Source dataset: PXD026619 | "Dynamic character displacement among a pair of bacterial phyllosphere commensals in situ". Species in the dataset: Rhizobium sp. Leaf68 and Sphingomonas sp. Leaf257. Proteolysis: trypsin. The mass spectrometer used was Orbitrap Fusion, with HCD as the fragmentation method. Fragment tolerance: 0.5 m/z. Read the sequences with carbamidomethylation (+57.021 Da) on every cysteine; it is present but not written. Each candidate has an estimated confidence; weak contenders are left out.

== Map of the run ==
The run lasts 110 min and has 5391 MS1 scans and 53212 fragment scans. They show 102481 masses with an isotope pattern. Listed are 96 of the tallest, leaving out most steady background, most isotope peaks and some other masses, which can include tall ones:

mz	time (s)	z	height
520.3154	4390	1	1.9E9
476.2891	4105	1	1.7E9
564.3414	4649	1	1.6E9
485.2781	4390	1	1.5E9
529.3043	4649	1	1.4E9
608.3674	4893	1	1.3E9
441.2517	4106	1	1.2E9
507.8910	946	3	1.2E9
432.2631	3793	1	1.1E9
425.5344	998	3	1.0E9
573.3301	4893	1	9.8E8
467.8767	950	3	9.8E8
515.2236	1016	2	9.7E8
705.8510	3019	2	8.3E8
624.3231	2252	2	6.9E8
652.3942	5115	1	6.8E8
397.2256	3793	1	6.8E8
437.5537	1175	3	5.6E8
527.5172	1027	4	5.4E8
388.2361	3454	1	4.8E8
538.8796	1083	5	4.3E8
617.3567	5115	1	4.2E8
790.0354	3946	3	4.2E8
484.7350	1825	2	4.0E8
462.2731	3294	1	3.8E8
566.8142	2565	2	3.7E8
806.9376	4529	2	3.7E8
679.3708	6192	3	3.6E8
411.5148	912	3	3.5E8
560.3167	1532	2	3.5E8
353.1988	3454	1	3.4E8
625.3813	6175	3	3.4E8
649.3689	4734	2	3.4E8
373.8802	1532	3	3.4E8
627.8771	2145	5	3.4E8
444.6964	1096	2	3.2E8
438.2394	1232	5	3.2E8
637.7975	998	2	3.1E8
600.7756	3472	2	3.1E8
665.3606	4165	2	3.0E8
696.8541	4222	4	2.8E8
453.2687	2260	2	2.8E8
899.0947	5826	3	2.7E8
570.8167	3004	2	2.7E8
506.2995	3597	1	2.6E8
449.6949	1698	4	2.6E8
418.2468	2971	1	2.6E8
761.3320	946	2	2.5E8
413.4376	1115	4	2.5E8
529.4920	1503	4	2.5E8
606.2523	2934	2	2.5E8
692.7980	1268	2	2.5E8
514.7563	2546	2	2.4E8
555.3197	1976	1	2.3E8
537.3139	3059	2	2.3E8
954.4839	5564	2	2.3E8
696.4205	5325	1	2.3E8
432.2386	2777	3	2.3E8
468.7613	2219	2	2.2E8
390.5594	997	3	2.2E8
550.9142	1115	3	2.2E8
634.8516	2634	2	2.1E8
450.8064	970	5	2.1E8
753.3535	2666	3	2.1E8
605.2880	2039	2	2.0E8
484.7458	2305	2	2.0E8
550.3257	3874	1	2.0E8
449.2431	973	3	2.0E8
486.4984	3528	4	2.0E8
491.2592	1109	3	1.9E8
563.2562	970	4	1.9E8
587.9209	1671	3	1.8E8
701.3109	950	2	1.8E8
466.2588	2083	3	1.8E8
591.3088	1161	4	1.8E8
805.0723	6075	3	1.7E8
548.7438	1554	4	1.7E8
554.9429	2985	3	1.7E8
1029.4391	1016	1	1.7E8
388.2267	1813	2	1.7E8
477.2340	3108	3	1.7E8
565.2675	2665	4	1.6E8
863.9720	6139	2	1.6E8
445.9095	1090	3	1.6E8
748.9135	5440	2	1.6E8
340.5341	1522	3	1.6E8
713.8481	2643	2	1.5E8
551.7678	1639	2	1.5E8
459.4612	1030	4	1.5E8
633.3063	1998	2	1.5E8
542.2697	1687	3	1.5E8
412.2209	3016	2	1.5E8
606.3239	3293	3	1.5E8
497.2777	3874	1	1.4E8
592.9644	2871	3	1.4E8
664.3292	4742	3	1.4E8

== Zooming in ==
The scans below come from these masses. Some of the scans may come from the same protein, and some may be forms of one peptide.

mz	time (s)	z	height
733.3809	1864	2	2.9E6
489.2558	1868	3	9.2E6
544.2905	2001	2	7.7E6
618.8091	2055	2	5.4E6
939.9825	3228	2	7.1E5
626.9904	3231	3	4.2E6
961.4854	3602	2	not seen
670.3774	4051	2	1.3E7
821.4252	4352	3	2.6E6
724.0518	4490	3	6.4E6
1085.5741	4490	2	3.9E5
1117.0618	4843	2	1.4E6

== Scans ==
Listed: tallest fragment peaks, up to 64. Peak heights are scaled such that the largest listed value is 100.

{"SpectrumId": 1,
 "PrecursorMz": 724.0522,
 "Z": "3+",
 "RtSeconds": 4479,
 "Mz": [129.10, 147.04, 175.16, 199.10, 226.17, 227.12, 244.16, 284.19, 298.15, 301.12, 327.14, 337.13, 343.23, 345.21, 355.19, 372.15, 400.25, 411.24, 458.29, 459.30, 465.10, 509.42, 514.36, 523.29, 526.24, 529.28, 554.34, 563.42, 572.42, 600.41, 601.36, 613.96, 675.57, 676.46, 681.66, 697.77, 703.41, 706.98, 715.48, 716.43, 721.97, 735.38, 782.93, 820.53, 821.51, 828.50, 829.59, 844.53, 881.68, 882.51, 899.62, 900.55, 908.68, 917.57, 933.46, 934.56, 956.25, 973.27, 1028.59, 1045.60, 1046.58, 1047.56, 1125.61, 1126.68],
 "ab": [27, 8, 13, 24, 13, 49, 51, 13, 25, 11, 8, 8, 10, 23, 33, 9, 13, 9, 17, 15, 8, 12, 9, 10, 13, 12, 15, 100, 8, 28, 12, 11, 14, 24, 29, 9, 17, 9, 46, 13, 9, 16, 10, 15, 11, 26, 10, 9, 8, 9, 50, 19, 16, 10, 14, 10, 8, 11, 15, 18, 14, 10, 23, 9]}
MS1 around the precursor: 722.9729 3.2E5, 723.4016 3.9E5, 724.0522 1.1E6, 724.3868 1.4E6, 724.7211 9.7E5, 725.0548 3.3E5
Putative peptide: AGPEQGYKLTPEALDAAITPK (very high, 99%)
Protein: Aminotransferase (N4G62_09860, A0ABU5LQV4, Sphingomonas sanguinis)
Assignments:
- y1, 147.04
- y2, 244.16
- y3, 345.21
- y4, 458.29
- y5, 529.28
- y6, 600.41
- y7, 715.48
- y8, 828.50
- y9, 899.62
- y10, 1028.59
- y11, 1125.61
- y12^2, 613.96
- y16^2, 844.53
- y17^2, 908.68
- y18^2, 973.27
- b2, 129.10
- b3, 226.17
- b4, 355.19
- b7, 703.41
- b10, 1045.60
- y2-NH3, 227.12
- y9-NH3, 882.51
- b4-H2O, 337.13
- b10^2 or b6-NH3, 523.29
- y11^2 or y16^3, 563.42
- y6 iso1, 601.36
- y7 iso1, 716.43
- y8 iso1, 829.59
- y9 iso1, 900.55
- b10 iso1, 1046.58
- y11 iso1, 1126.68

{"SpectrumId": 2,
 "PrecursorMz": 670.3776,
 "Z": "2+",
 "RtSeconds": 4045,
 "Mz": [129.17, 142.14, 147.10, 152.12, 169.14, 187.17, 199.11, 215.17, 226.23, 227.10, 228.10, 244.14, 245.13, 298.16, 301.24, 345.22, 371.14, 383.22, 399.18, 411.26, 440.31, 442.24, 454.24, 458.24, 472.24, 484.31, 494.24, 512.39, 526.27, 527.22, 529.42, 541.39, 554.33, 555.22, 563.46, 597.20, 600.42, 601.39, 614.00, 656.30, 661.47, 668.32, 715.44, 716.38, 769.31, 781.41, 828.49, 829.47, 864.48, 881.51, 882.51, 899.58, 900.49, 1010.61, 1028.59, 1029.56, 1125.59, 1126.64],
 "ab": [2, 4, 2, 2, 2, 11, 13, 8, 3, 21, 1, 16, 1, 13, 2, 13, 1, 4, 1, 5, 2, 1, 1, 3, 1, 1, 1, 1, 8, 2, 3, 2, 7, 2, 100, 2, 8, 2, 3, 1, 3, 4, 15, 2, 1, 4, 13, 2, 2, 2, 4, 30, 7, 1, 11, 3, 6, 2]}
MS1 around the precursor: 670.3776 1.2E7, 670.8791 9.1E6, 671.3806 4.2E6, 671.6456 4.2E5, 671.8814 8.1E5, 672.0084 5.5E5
Compared with scan 1, the neutral mass is about 830.39 Da lighter. Shared peaks include scan 1's y5, y6, y7, y8, y9, y10, y11 and y12^2. Moved by the same mass: that scan's b10 to 215.17 (b2 here).
Putative peptide: LTPEALDAAITPK (very high, 99%)
Protein: Aminotransferase (N4G62_09860, A0ABU5LQV4, Sphingomonas sanguinis)
Assignments:
- y1, 147.10
- y2, 244.14
- y3, 345.22
- y4, 458.24
- y5, 529.42
- y6, 600.42
- y7, 715.44
- y8, 828.49
- y9, 899.58
- y10, 1028.59
- y11, 1125.59
- y11^2, 563.46
- y12^2, 614.00
- b2, 215.17
- y2-H2O, 226.23
- y2-NH3, 227.10
- y11-H2O^2, 554.33
- b9-H2O, 864.48
- a2, 187.17
- parent-H2O^2, 661.47
- y6 iso1, 601.39
- y7 iso1, 716.38
- y8 iso1, 829.47
- y9 iso1, 900.49
- y10 iso1, 1029.56
- y11 iso1, 1126.64

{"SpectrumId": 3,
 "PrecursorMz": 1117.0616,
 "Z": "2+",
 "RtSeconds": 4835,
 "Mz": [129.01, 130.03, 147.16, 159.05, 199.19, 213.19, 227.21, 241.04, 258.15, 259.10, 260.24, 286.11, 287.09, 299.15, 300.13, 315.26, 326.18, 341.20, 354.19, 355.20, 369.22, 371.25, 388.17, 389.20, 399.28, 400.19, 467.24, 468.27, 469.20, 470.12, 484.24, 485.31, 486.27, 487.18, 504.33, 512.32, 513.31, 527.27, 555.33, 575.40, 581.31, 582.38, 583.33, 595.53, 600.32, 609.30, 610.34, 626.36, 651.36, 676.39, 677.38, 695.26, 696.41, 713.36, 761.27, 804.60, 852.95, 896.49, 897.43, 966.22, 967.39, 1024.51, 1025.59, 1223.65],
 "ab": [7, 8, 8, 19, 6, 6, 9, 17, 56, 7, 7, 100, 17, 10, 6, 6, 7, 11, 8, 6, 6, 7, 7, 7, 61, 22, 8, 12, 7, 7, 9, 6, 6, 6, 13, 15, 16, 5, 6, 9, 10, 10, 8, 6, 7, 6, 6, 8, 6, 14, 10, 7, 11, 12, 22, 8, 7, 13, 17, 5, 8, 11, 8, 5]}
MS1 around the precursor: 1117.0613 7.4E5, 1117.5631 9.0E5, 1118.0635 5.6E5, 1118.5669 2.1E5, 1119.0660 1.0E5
Putative peptide: WVILNSPSNPTGAGYTADELK (very high, 99%)
Protein: Aminotransferase (N4G62_09860, A0ABU5LQV4, Sphingomonas sanguinis)
Assignments:
- y1, 147.16
- y2, 260.24
- y4, 504.33
- y5, 575.40
- y6, 676.39
- y8, 896.49
- y9, 967.39
- y10, 1024.51
- y16^2, 804.60
- b2, 286.11
- b3, 399.28
- b4, 512.32
- b5, 626.36
- b6, 713.36
- b8, 897.43
- y1-H2O, 129.01
- y1-NH3, 130.03
- y4-H2O, 486.27
- b5-NH3, 609.30
- b6-H2O, 695.26
- b6-NH3, 696.41
- a2, 258.15
- b3 iso1, 400.19
- y10 iso1, 1025.59

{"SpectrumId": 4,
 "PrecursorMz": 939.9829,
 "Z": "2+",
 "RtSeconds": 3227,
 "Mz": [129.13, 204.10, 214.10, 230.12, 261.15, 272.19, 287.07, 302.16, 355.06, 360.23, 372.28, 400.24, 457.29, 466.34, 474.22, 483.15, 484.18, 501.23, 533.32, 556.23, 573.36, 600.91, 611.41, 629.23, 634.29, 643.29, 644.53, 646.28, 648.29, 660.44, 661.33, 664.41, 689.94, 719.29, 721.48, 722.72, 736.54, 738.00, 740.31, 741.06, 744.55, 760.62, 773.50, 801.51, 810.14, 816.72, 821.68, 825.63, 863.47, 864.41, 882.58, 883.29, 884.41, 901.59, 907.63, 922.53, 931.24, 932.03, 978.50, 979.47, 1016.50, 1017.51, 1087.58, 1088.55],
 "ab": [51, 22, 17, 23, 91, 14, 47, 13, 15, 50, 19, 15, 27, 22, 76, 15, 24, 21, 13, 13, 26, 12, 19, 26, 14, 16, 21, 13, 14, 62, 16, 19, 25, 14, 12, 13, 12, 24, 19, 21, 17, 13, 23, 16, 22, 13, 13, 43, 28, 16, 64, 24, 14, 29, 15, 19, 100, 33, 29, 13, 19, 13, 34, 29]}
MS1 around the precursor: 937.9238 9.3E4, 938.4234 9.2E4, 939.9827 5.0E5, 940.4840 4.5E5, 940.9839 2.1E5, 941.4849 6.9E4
Putative peptide: DNGLTYKADQISVNVGGK (very high, 99%)
Protein: Aminotransferase (N4G62_09860, A0ABU5LQV4, Sphingomonas sanguinis)
Assignments:
- y2, 204.10
- y3, 261.15
- y4, 360.23
- y5, 474.22
- y6, 573.36
- y7, 660.44
- y8, 773.50
- y9, 901.59
- y10, 1016.50
- y11, 1087.58
- y13^2, 689.94
- y16^2, 825.63
- y17^2, 882.58
- b2, 230.12
- b3, 287.07
- b4, 400.24
- b5, 501.23
- b6, 664.41
- b8, 863.47
- b9, 978.50
- y1-H2O, 129.13
- y5-NH3, 457.29
- b5-H2O, 483.15
- b5-NH3, 484.18
- b6-H2O, 646.28
- a4, 372.28
- parent-H2O^2, 931.24
- y7 iso1, 661.33
- b8 iso1, 864.41
- b9 iso1, 979.47
- y10 iso1, 1017.51

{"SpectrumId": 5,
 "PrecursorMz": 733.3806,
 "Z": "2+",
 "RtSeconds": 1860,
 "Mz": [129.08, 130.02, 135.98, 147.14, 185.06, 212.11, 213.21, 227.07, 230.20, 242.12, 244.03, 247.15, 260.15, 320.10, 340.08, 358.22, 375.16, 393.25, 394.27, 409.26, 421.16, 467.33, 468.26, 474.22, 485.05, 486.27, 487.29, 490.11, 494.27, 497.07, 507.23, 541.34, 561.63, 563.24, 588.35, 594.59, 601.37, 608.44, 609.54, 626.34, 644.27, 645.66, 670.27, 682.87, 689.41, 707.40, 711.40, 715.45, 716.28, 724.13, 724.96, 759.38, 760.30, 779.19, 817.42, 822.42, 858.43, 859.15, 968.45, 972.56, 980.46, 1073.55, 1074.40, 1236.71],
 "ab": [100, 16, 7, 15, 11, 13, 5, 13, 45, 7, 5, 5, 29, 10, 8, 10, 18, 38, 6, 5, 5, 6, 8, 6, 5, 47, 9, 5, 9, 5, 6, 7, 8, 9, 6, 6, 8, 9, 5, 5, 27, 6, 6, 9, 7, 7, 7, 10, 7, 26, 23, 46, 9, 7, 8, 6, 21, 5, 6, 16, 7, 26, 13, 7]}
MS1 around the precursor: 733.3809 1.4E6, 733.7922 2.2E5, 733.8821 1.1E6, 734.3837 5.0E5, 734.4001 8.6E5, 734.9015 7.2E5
Putative peptide: TKYTNVDGTPELK (very high, 99%)
Protein: Aminotransferase (N4G62_09860, A0ABU5LQV4, Sphingomonas sanguinis)
Assignments:
- y1, 147.14
- y2, 260.15
- y4, 486.27
- y6, 644.27
- y7, 759.38
- y8, 858.43
- y9, 972.56
- y10, 1073.55
- y11, 1236.71
- y12^2, 682.87
- b2, 230.20
- b3, 393.25
- b4, 494.27
- b5, 608.44
- b6, 707.40
- b7, 822.42
- b9, 980.46
- y1-H2O, 129.08
- y2-H2O, 242.12
- y4-H2O, 468.26
- y6-H2O, 626.34
- b2-H2O, 212.11
- b3-H2O, 375.16
- b6-H2O, 689.41
- parent-H2O^2, 724.13
- imm. Y, 135.98
- b3 iso1, 394.27
- y4 iso1, 487.29
- y7 iso1, 760.30
- y10 iso1, 1074.40

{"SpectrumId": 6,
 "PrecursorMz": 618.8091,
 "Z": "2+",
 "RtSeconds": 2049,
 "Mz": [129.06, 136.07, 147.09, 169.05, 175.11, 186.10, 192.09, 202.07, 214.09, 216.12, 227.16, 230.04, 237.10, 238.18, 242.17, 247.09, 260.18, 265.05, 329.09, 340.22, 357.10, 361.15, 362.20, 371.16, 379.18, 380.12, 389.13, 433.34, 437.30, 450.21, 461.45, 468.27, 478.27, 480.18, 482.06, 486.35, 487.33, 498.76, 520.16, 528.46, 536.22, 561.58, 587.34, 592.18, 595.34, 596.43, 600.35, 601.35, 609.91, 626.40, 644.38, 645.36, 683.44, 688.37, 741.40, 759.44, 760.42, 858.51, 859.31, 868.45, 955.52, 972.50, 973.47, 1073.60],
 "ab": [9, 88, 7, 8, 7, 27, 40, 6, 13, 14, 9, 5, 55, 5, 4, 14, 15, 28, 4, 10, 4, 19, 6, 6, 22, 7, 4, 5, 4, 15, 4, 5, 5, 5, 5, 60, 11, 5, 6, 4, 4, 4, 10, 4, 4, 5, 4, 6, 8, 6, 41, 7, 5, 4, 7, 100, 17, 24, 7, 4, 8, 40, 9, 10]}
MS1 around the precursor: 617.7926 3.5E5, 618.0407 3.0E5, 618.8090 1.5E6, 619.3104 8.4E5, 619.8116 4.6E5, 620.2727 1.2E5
Compared with scan 5, this peptide measures about 229.14 Da lighter. Recurring here: scan 5's y1, y2, y4, y6, y7, y8, y9 and y10. Shifted by that mass: scan 5's b4 to 265.05 (b2 here), b5 to 379.18 (b3 here), b6 to 478.27 (b4 here).
Putative peptide: YTNVDGTPELK (very high, 99%)
Protein: Aminotransferase (N4G62_09860, A0ABU5LQV4, Sphingomonas sanguinis)
Assignments:
- y1, 147.09
- y2, 260.18
- y3, 389.13
- y4, 486.35
- y5, 587.34
- y6, 644.38
- y7, 759.44
- y8, 858.51
- y9, 972.50
- y10, 1073.60
- b2, 265.05
- b3, 379.18
- b4, 478.27
- y1-H2O, 129.06
- y2-H2O, 242.17
- y4-H2O, 468.27
- y6-H2O, 626.40
- y7-H2O, 741.40
- y9-NH3, 955.52
- b2-H2O, 247.09
- b3-H2O, 361.15
- a2, 237.10
- a4, 450.21
- parent-H2O^2, 609.91
- b3 iso1, 380.12
- y4 iso1, 487.33
- y6 iso1, 645.36
- y7 iso1, 760.42
- y8 iso1, 859.31
- y9 iso1, 973.47

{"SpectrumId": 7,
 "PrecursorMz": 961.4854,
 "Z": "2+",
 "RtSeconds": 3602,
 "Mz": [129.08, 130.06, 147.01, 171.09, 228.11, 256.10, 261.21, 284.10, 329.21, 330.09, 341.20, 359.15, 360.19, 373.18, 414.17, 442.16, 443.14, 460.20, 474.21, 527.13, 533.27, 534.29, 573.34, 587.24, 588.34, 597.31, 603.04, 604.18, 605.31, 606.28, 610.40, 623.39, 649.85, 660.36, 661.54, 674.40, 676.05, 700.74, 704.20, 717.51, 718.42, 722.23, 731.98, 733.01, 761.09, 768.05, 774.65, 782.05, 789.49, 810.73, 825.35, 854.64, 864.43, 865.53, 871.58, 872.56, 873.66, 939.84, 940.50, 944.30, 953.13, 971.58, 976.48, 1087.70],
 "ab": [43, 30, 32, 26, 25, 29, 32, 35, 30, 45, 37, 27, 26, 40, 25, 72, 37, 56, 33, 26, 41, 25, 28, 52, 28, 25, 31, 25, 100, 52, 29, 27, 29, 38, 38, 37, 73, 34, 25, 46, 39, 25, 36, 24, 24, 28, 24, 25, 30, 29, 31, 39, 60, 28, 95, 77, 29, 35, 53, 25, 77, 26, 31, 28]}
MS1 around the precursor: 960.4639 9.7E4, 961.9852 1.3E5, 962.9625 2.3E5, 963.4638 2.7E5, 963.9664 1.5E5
Against scan 4, this peptide measures about 43.01 Da heavier. The peaks in common include that scan's y3, y5, y6, y7, y11 and y16^2. Moved by the same mass: that scan's b3 to 330.09.
Putative peptide: [+43.0058]-DNGLTYKADQISVNVGGK (high, 85%)
Protein: Aminotransferase (N4G62_09860, A0ABU5LQV4, Sphingomonas sanguinis)
Assignments:
- y1, 147.01
- y3, 261.21
- y5, 474.21
- y6, 573.34
- y7, 660.36
- y11, 1087.70
- y16^2, 825.35
- b3, 330.09
- b14^2, 782.05
- y1-H2O, 129.08
- b2-NH3, 256.10
- b5-NH3, 527.13

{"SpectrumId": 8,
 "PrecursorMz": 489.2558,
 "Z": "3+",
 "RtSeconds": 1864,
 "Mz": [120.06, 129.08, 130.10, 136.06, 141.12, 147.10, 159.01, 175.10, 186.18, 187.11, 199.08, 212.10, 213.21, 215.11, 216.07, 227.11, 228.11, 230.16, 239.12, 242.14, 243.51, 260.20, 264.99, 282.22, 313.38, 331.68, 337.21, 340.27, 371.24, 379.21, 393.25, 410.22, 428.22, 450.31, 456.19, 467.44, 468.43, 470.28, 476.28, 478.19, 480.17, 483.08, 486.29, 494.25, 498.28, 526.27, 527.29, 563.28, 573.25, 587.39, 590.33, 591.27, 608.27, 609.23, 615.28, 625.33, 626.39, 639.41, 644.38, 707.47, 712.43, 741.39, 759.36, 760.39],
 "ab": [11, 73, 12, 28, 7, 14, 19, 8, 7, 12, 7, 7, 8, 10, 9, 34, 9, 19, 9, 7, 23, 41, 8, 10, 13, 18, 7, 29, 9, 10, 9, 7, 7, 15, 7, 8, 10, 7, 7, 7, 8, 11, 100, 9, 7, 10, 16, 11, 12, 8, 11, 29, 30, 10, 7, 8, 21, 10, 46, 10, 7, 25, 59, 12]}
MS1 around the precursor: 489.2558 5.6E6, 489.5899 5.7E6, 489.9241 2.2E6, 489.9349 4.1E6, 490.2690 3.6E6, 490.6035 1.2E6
The same neutral mass as scan 5, at another charge and at about the same time. The peaks in common include scan 5's b4, b5, b6, y1, y2, y4, y6 and y7.
Putative peptide: TKYTNVDGTPELK (very high, 99%)
Protein: Aminotransferase (N4G62_09860, A0ABU5LQV4, Sphingomonas sanguinis)
Assignments:
- y1, 147.10
- y2, 260.20
- y4, 486.29
- y5, 587.39
- y6, 644.38
- y7, 759.36
- b2, 230.16
- b3, 393.25
- b4, 494.25
- b5, 608.27
- b6, 707.47
- y1-H2O, 129.08
- y2-H2O, 242.14
- b2-H2O, 212.10
- b2-NH3, 213.21
- b4-H2O, 476.28
- b5-H2O, 590.33
- b5-NH3, 591.27
- y3-H2O or y7-H2O^2, 371.24
- imm. Y, 136.06
- b5 iso1, 609.23
- y7 iso1, 760.39

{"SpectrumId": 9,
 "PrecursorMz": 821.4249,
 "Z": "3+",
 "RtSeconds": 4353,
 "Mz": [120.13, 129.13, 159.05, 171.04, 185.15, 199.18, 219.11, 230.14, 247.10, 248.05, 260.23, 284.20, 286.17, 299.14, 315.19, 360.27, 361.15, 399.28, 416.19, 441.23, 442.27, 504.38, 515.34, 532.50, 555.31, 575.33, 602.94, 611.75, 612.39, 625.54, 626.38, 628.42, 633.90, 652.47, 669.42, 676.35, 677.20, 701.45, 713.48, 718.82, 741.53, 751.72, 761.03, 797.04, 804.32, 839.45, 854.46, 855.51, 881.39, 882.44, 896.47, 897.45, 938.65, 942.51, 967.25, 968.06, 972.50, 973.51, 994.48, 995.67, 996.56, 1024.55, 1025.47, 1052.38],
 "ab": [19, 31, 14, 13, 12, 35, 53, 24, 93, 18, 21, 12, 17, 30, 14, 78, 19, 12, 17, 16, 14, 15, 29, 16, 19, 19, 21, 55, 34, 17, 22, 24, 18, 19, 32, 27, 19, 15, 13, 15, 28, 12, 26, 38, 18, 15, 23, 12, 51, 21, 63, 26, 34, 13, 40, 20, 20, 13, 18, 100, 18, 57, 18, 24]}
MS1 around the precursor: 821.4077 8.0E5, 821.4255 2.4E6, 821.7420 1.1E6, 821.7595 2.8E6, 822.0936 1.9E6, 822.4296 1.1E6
Compared with scan 3, this peptide measures about 229.14 Da heavier. Shared peaks include scan 3's y2, y4, y5, y6, y8, y10 and y16^2. Moved by the same mass: scan 3's b2 to 515.34 (b4 here), b3 to 628.42 (b5 here), b4 to 741.53 (b6 here), b6 to 942.51 (b8 here).
Putative peptide: TKWVILNSPSNPTGAGYTADELK (very high, 99%)
Protein: Aminotransferase (N4G62_09860, A0ABU5LQV4, Sphingomonas sanguinis)
Assignments:
- y2, 260.23
- y4, 504.38
- y5, 575.33
- y6, 676.35
- y7, 839.45
- y8, 896.47
- y10, 1024.55
- y12^2, 611.75
- y15^2, 761.03
- y16^2, 804.32
- b2, 230.14
- b3, 416.19
- b4, 515.34
- b5, 628.42
- b6, 741.53
- b8, 942.51
- y1-H2O, 129.13
- y12-H2O^2, 602.94
- a6, 713.48
- imm. W, 159.05
- y8 iso1, 897.45
- y10 iso1, 1025.47

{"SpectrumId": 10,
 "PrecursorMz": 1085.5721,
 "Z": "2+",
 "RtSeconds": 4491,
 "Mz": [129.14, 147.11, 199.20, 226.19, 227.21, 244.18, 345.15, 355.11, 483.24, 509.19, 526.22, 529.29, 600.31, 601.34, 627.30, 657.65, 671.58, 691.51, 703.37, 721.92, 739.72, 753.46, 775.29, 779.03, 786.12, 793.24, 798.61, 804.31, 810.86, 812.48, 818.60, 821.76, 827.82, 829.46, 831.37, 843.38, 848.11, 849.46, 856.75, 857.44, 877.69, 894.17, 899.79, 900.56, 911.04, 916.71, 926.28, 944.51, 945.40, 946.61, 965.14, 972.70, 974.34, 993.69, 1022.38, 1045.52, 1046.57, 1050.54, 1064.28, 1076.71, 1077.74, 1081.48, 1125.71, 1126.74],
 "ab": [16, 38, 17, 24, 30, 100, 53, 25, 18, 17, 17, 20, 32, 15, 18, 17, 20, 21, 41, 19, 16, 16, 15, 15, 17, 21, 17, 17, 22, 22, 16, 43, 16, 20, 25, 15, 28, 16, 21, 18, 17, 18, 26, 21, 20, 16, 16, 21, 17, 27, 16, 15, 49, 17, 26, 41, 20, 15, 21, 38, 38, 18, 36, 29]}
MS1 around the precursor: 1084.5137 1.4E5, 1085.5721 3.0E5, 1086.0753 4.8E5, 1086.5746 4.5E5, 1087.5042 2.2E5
The same neutral mass as scan 1, in a different charge state and at about the same time. Recurring here: scan 1's b7, b10, y1, y2, y3, y5, y6 and y11.
Putative peptide: AGPEQGYKLTPEALDAAITPK (very high, 99%)
Protein: Aminotransferase (N4G62_09860, A0ABU5LQV4, Sphingomonas sanguinis)
Assignments:
- y1, 147.11
- y2, 244.18
- y3, 345.15
- y5, 529.29
- y6, 600.31
- y11, 1125.71
- b4, 355.11
- b5, 483.24
- b7, 703.37
- b8, 831.37
- b9, 944.51
- b10, 1045.52
- b16^2, 821.76
- y2-NH3, 227.21
- b2 or y1-H2O, 129.14
- b3 or y2-H2O, 226.19
- parent-H2O^2, 1076.71
- y6 iso1, 601.34
- b10 iso1, 1046.57
- y11 iso1, 1126.74

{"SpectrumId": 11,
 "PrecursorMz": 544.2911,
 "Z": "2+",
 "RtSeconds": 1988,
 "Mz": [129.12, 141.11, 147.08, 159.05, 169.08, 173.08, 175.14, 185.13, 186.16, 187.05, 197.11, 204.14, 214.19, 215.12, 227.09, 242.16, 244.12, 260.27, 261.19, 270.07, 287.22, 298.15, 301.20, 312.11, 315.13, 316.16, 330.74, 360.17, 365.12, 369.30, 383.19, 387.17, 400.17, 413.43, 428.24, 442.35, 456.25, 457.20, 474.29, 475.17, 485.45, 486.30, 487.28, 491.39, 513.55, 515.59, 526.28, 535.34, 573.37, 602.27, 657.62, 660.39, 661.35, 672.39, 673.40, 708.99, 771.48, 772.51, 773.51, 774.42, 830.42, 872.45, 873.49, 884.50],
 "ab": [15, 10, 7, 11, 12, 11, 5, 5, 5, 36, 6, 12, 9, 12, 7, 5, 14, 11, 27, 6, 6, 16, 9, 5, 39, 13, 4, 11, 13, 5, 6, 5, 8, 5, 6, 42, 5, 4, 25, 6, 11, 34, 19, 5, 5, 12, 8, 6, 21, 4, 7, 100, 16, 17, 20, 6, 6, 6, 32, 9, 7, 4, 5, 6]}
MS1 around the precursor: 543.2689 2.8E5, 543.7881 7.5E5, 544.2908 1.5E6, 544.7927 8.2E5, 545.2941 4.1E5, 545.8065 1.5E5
Relative to scan 4, the neutral mass is about 791.38 Da lighter. The peaks in common include that scan's y2, y3, y4, y5, y6, y7 and y8. Shifted by that mass: that scan's b9 to 187.05 (b2 here).
Putative peptide: ADQISVNVGGK (very high, 99%)
Protein: Aminotransferase (N4G62_09860, A0ABU5LQV4, Sphingomonas sanguinis)
Assignments:
- y1, 147.08
- y2, 204.14
- y3, 261.19
- y4, 360.17
- y5, 474.29
- y6, 573.37
- y7, 660.39
- y7^2, 330.74
- y8, 773.51
- b2, 187.05
- b3, 315.13
- b4, 428.24
- y1-H2O, 129.12
- y2-H2O, 186.16
- y3-NH3, 244.12
- y5-H2O, 456.25
- y9-H2O^2, 442.35
- b2-H2O, 169.08
- b3-NH3, 298.15
- a2, 159.05
- a4, 400.17
- parent-H2O^2, 535.34
- y5 iso1, 475.17
- y7 iso1, 661.35
- y8 iso1, 774.42

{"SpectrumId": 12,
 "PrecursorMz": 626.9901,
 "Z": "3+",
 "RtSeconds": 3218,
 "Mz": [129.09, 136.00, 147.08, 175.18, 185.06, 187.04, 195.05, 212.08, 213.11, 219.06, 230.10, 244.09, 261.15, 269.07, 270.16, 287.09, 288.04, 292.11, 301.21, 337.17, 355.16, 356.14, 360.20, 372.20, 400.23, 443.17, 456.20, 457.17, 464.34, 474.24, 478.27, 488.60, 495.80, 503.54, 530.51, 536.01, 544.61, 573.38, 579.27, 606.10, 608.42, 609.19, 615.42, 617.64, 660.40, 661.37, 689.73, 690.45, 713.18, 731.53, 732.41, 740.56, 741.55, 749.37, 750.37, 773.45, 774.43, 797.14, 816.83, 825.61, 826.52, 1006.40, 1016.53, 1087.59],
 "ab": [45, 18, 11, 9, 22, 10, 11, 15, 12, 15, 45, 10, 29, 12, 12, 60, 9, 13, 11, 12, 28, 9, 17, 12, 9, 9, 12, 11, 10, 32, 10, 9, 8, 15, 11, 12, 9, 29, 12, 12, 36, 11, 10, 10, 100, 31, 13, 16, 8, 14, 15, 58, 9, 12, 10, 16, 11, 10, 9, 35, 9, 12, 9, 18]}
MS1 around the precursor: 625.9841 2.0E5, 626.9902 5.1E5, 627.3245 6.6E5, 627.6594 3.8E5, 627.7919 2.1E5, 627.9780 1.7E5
The same neutral mass as scan 4, at another charge and at about the same time. Shared peaks include scan 4's y4, y5, y6, y7, y8, y10, y11 and y16^2.
Putative peptide: DNGLTYKADQISVNVGGK (very high, 99%)
Protein: Aminotransferase (N4G62_09860, A0ABU5LQV4, Sphingomonas sanguinis)
Assignments:
- y1, 147.08
- y3, 261.15
- y4, 360.20
- y5, 474.24
- y6, 573.38
- y7, 660.40
- y8, 773.45
- y10, 1016.53
- y11, 1087.59
- y12^2, 608.42
- y14^2, 740.56
- y15^2, 797.14
- y16^2, 825.61
- b2, 230.10
- b3, 287.09
- b4, 400.23
- y1-H2O, 129.09
- y3-NH3, 244.09
- b2-H2O, 212.08
- b3-H2O, 269.07
- a4, 372.20
- imm. Y, 136.00
- y7 iso1, 661.37

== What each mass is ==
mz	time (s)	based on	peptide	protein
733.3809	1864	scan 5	TKYTNVDGTPELK	Aminotransferase (A0ABU5LQV4)
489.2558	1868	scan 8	TKYTNVDGTPELK	Aminotransferase (A0ABU5LQV4)
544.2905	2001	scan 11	ADQISVNVGGK	Aminotransferase (A0ABU5LQV4)
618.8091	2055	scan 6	YTNVDGTPELK	Aminotransferase (A0ABU5LQV4)
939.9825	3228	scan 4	DNGLTYKADQISVNVGGK	Aminotransferase (A0ABU5LQV4)
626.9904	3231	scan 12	DNGLTYKADQISVNVGGK	Aminotransferase (A0ABU5LQV4)
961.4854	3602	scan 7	[+43.0058]-DNGLTYKADQISVNVGGK	Aminotransferase (A0ABU5LQV4)
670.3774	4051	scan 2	LTPEALDAAITPK	Aminotransferase (A0ABU5LQV4)
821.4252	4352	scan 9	TKWVILNSPSNPTGAGYTADELK	Aminotransferase (A0ABU5LQV4)
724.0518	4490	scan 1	AGPEQGYKLTPEALDAAITPK	Aminotransferase (A0ABU5LQV4)
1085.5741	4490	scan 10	AGPEQGYKLTPEALDAAITPK	Aminotransferase (A0ABU5LQV4)
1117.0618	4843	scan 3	WVILNSPSNPTGAGYTADELK	Aminotransferase (A0ABU5LQV4)

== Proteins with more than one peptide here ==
- Scans 1, 2, 3, 4, 5, 6, 7, 8, 9, 10, 11 and 12: 8 peptides of Aminotransferase (N4G62_09860, A0ABU5LQV4, Sphingomonas sanguinis). These scans cover residues 61-73, 83-100 and 143-186 of its 399 residues.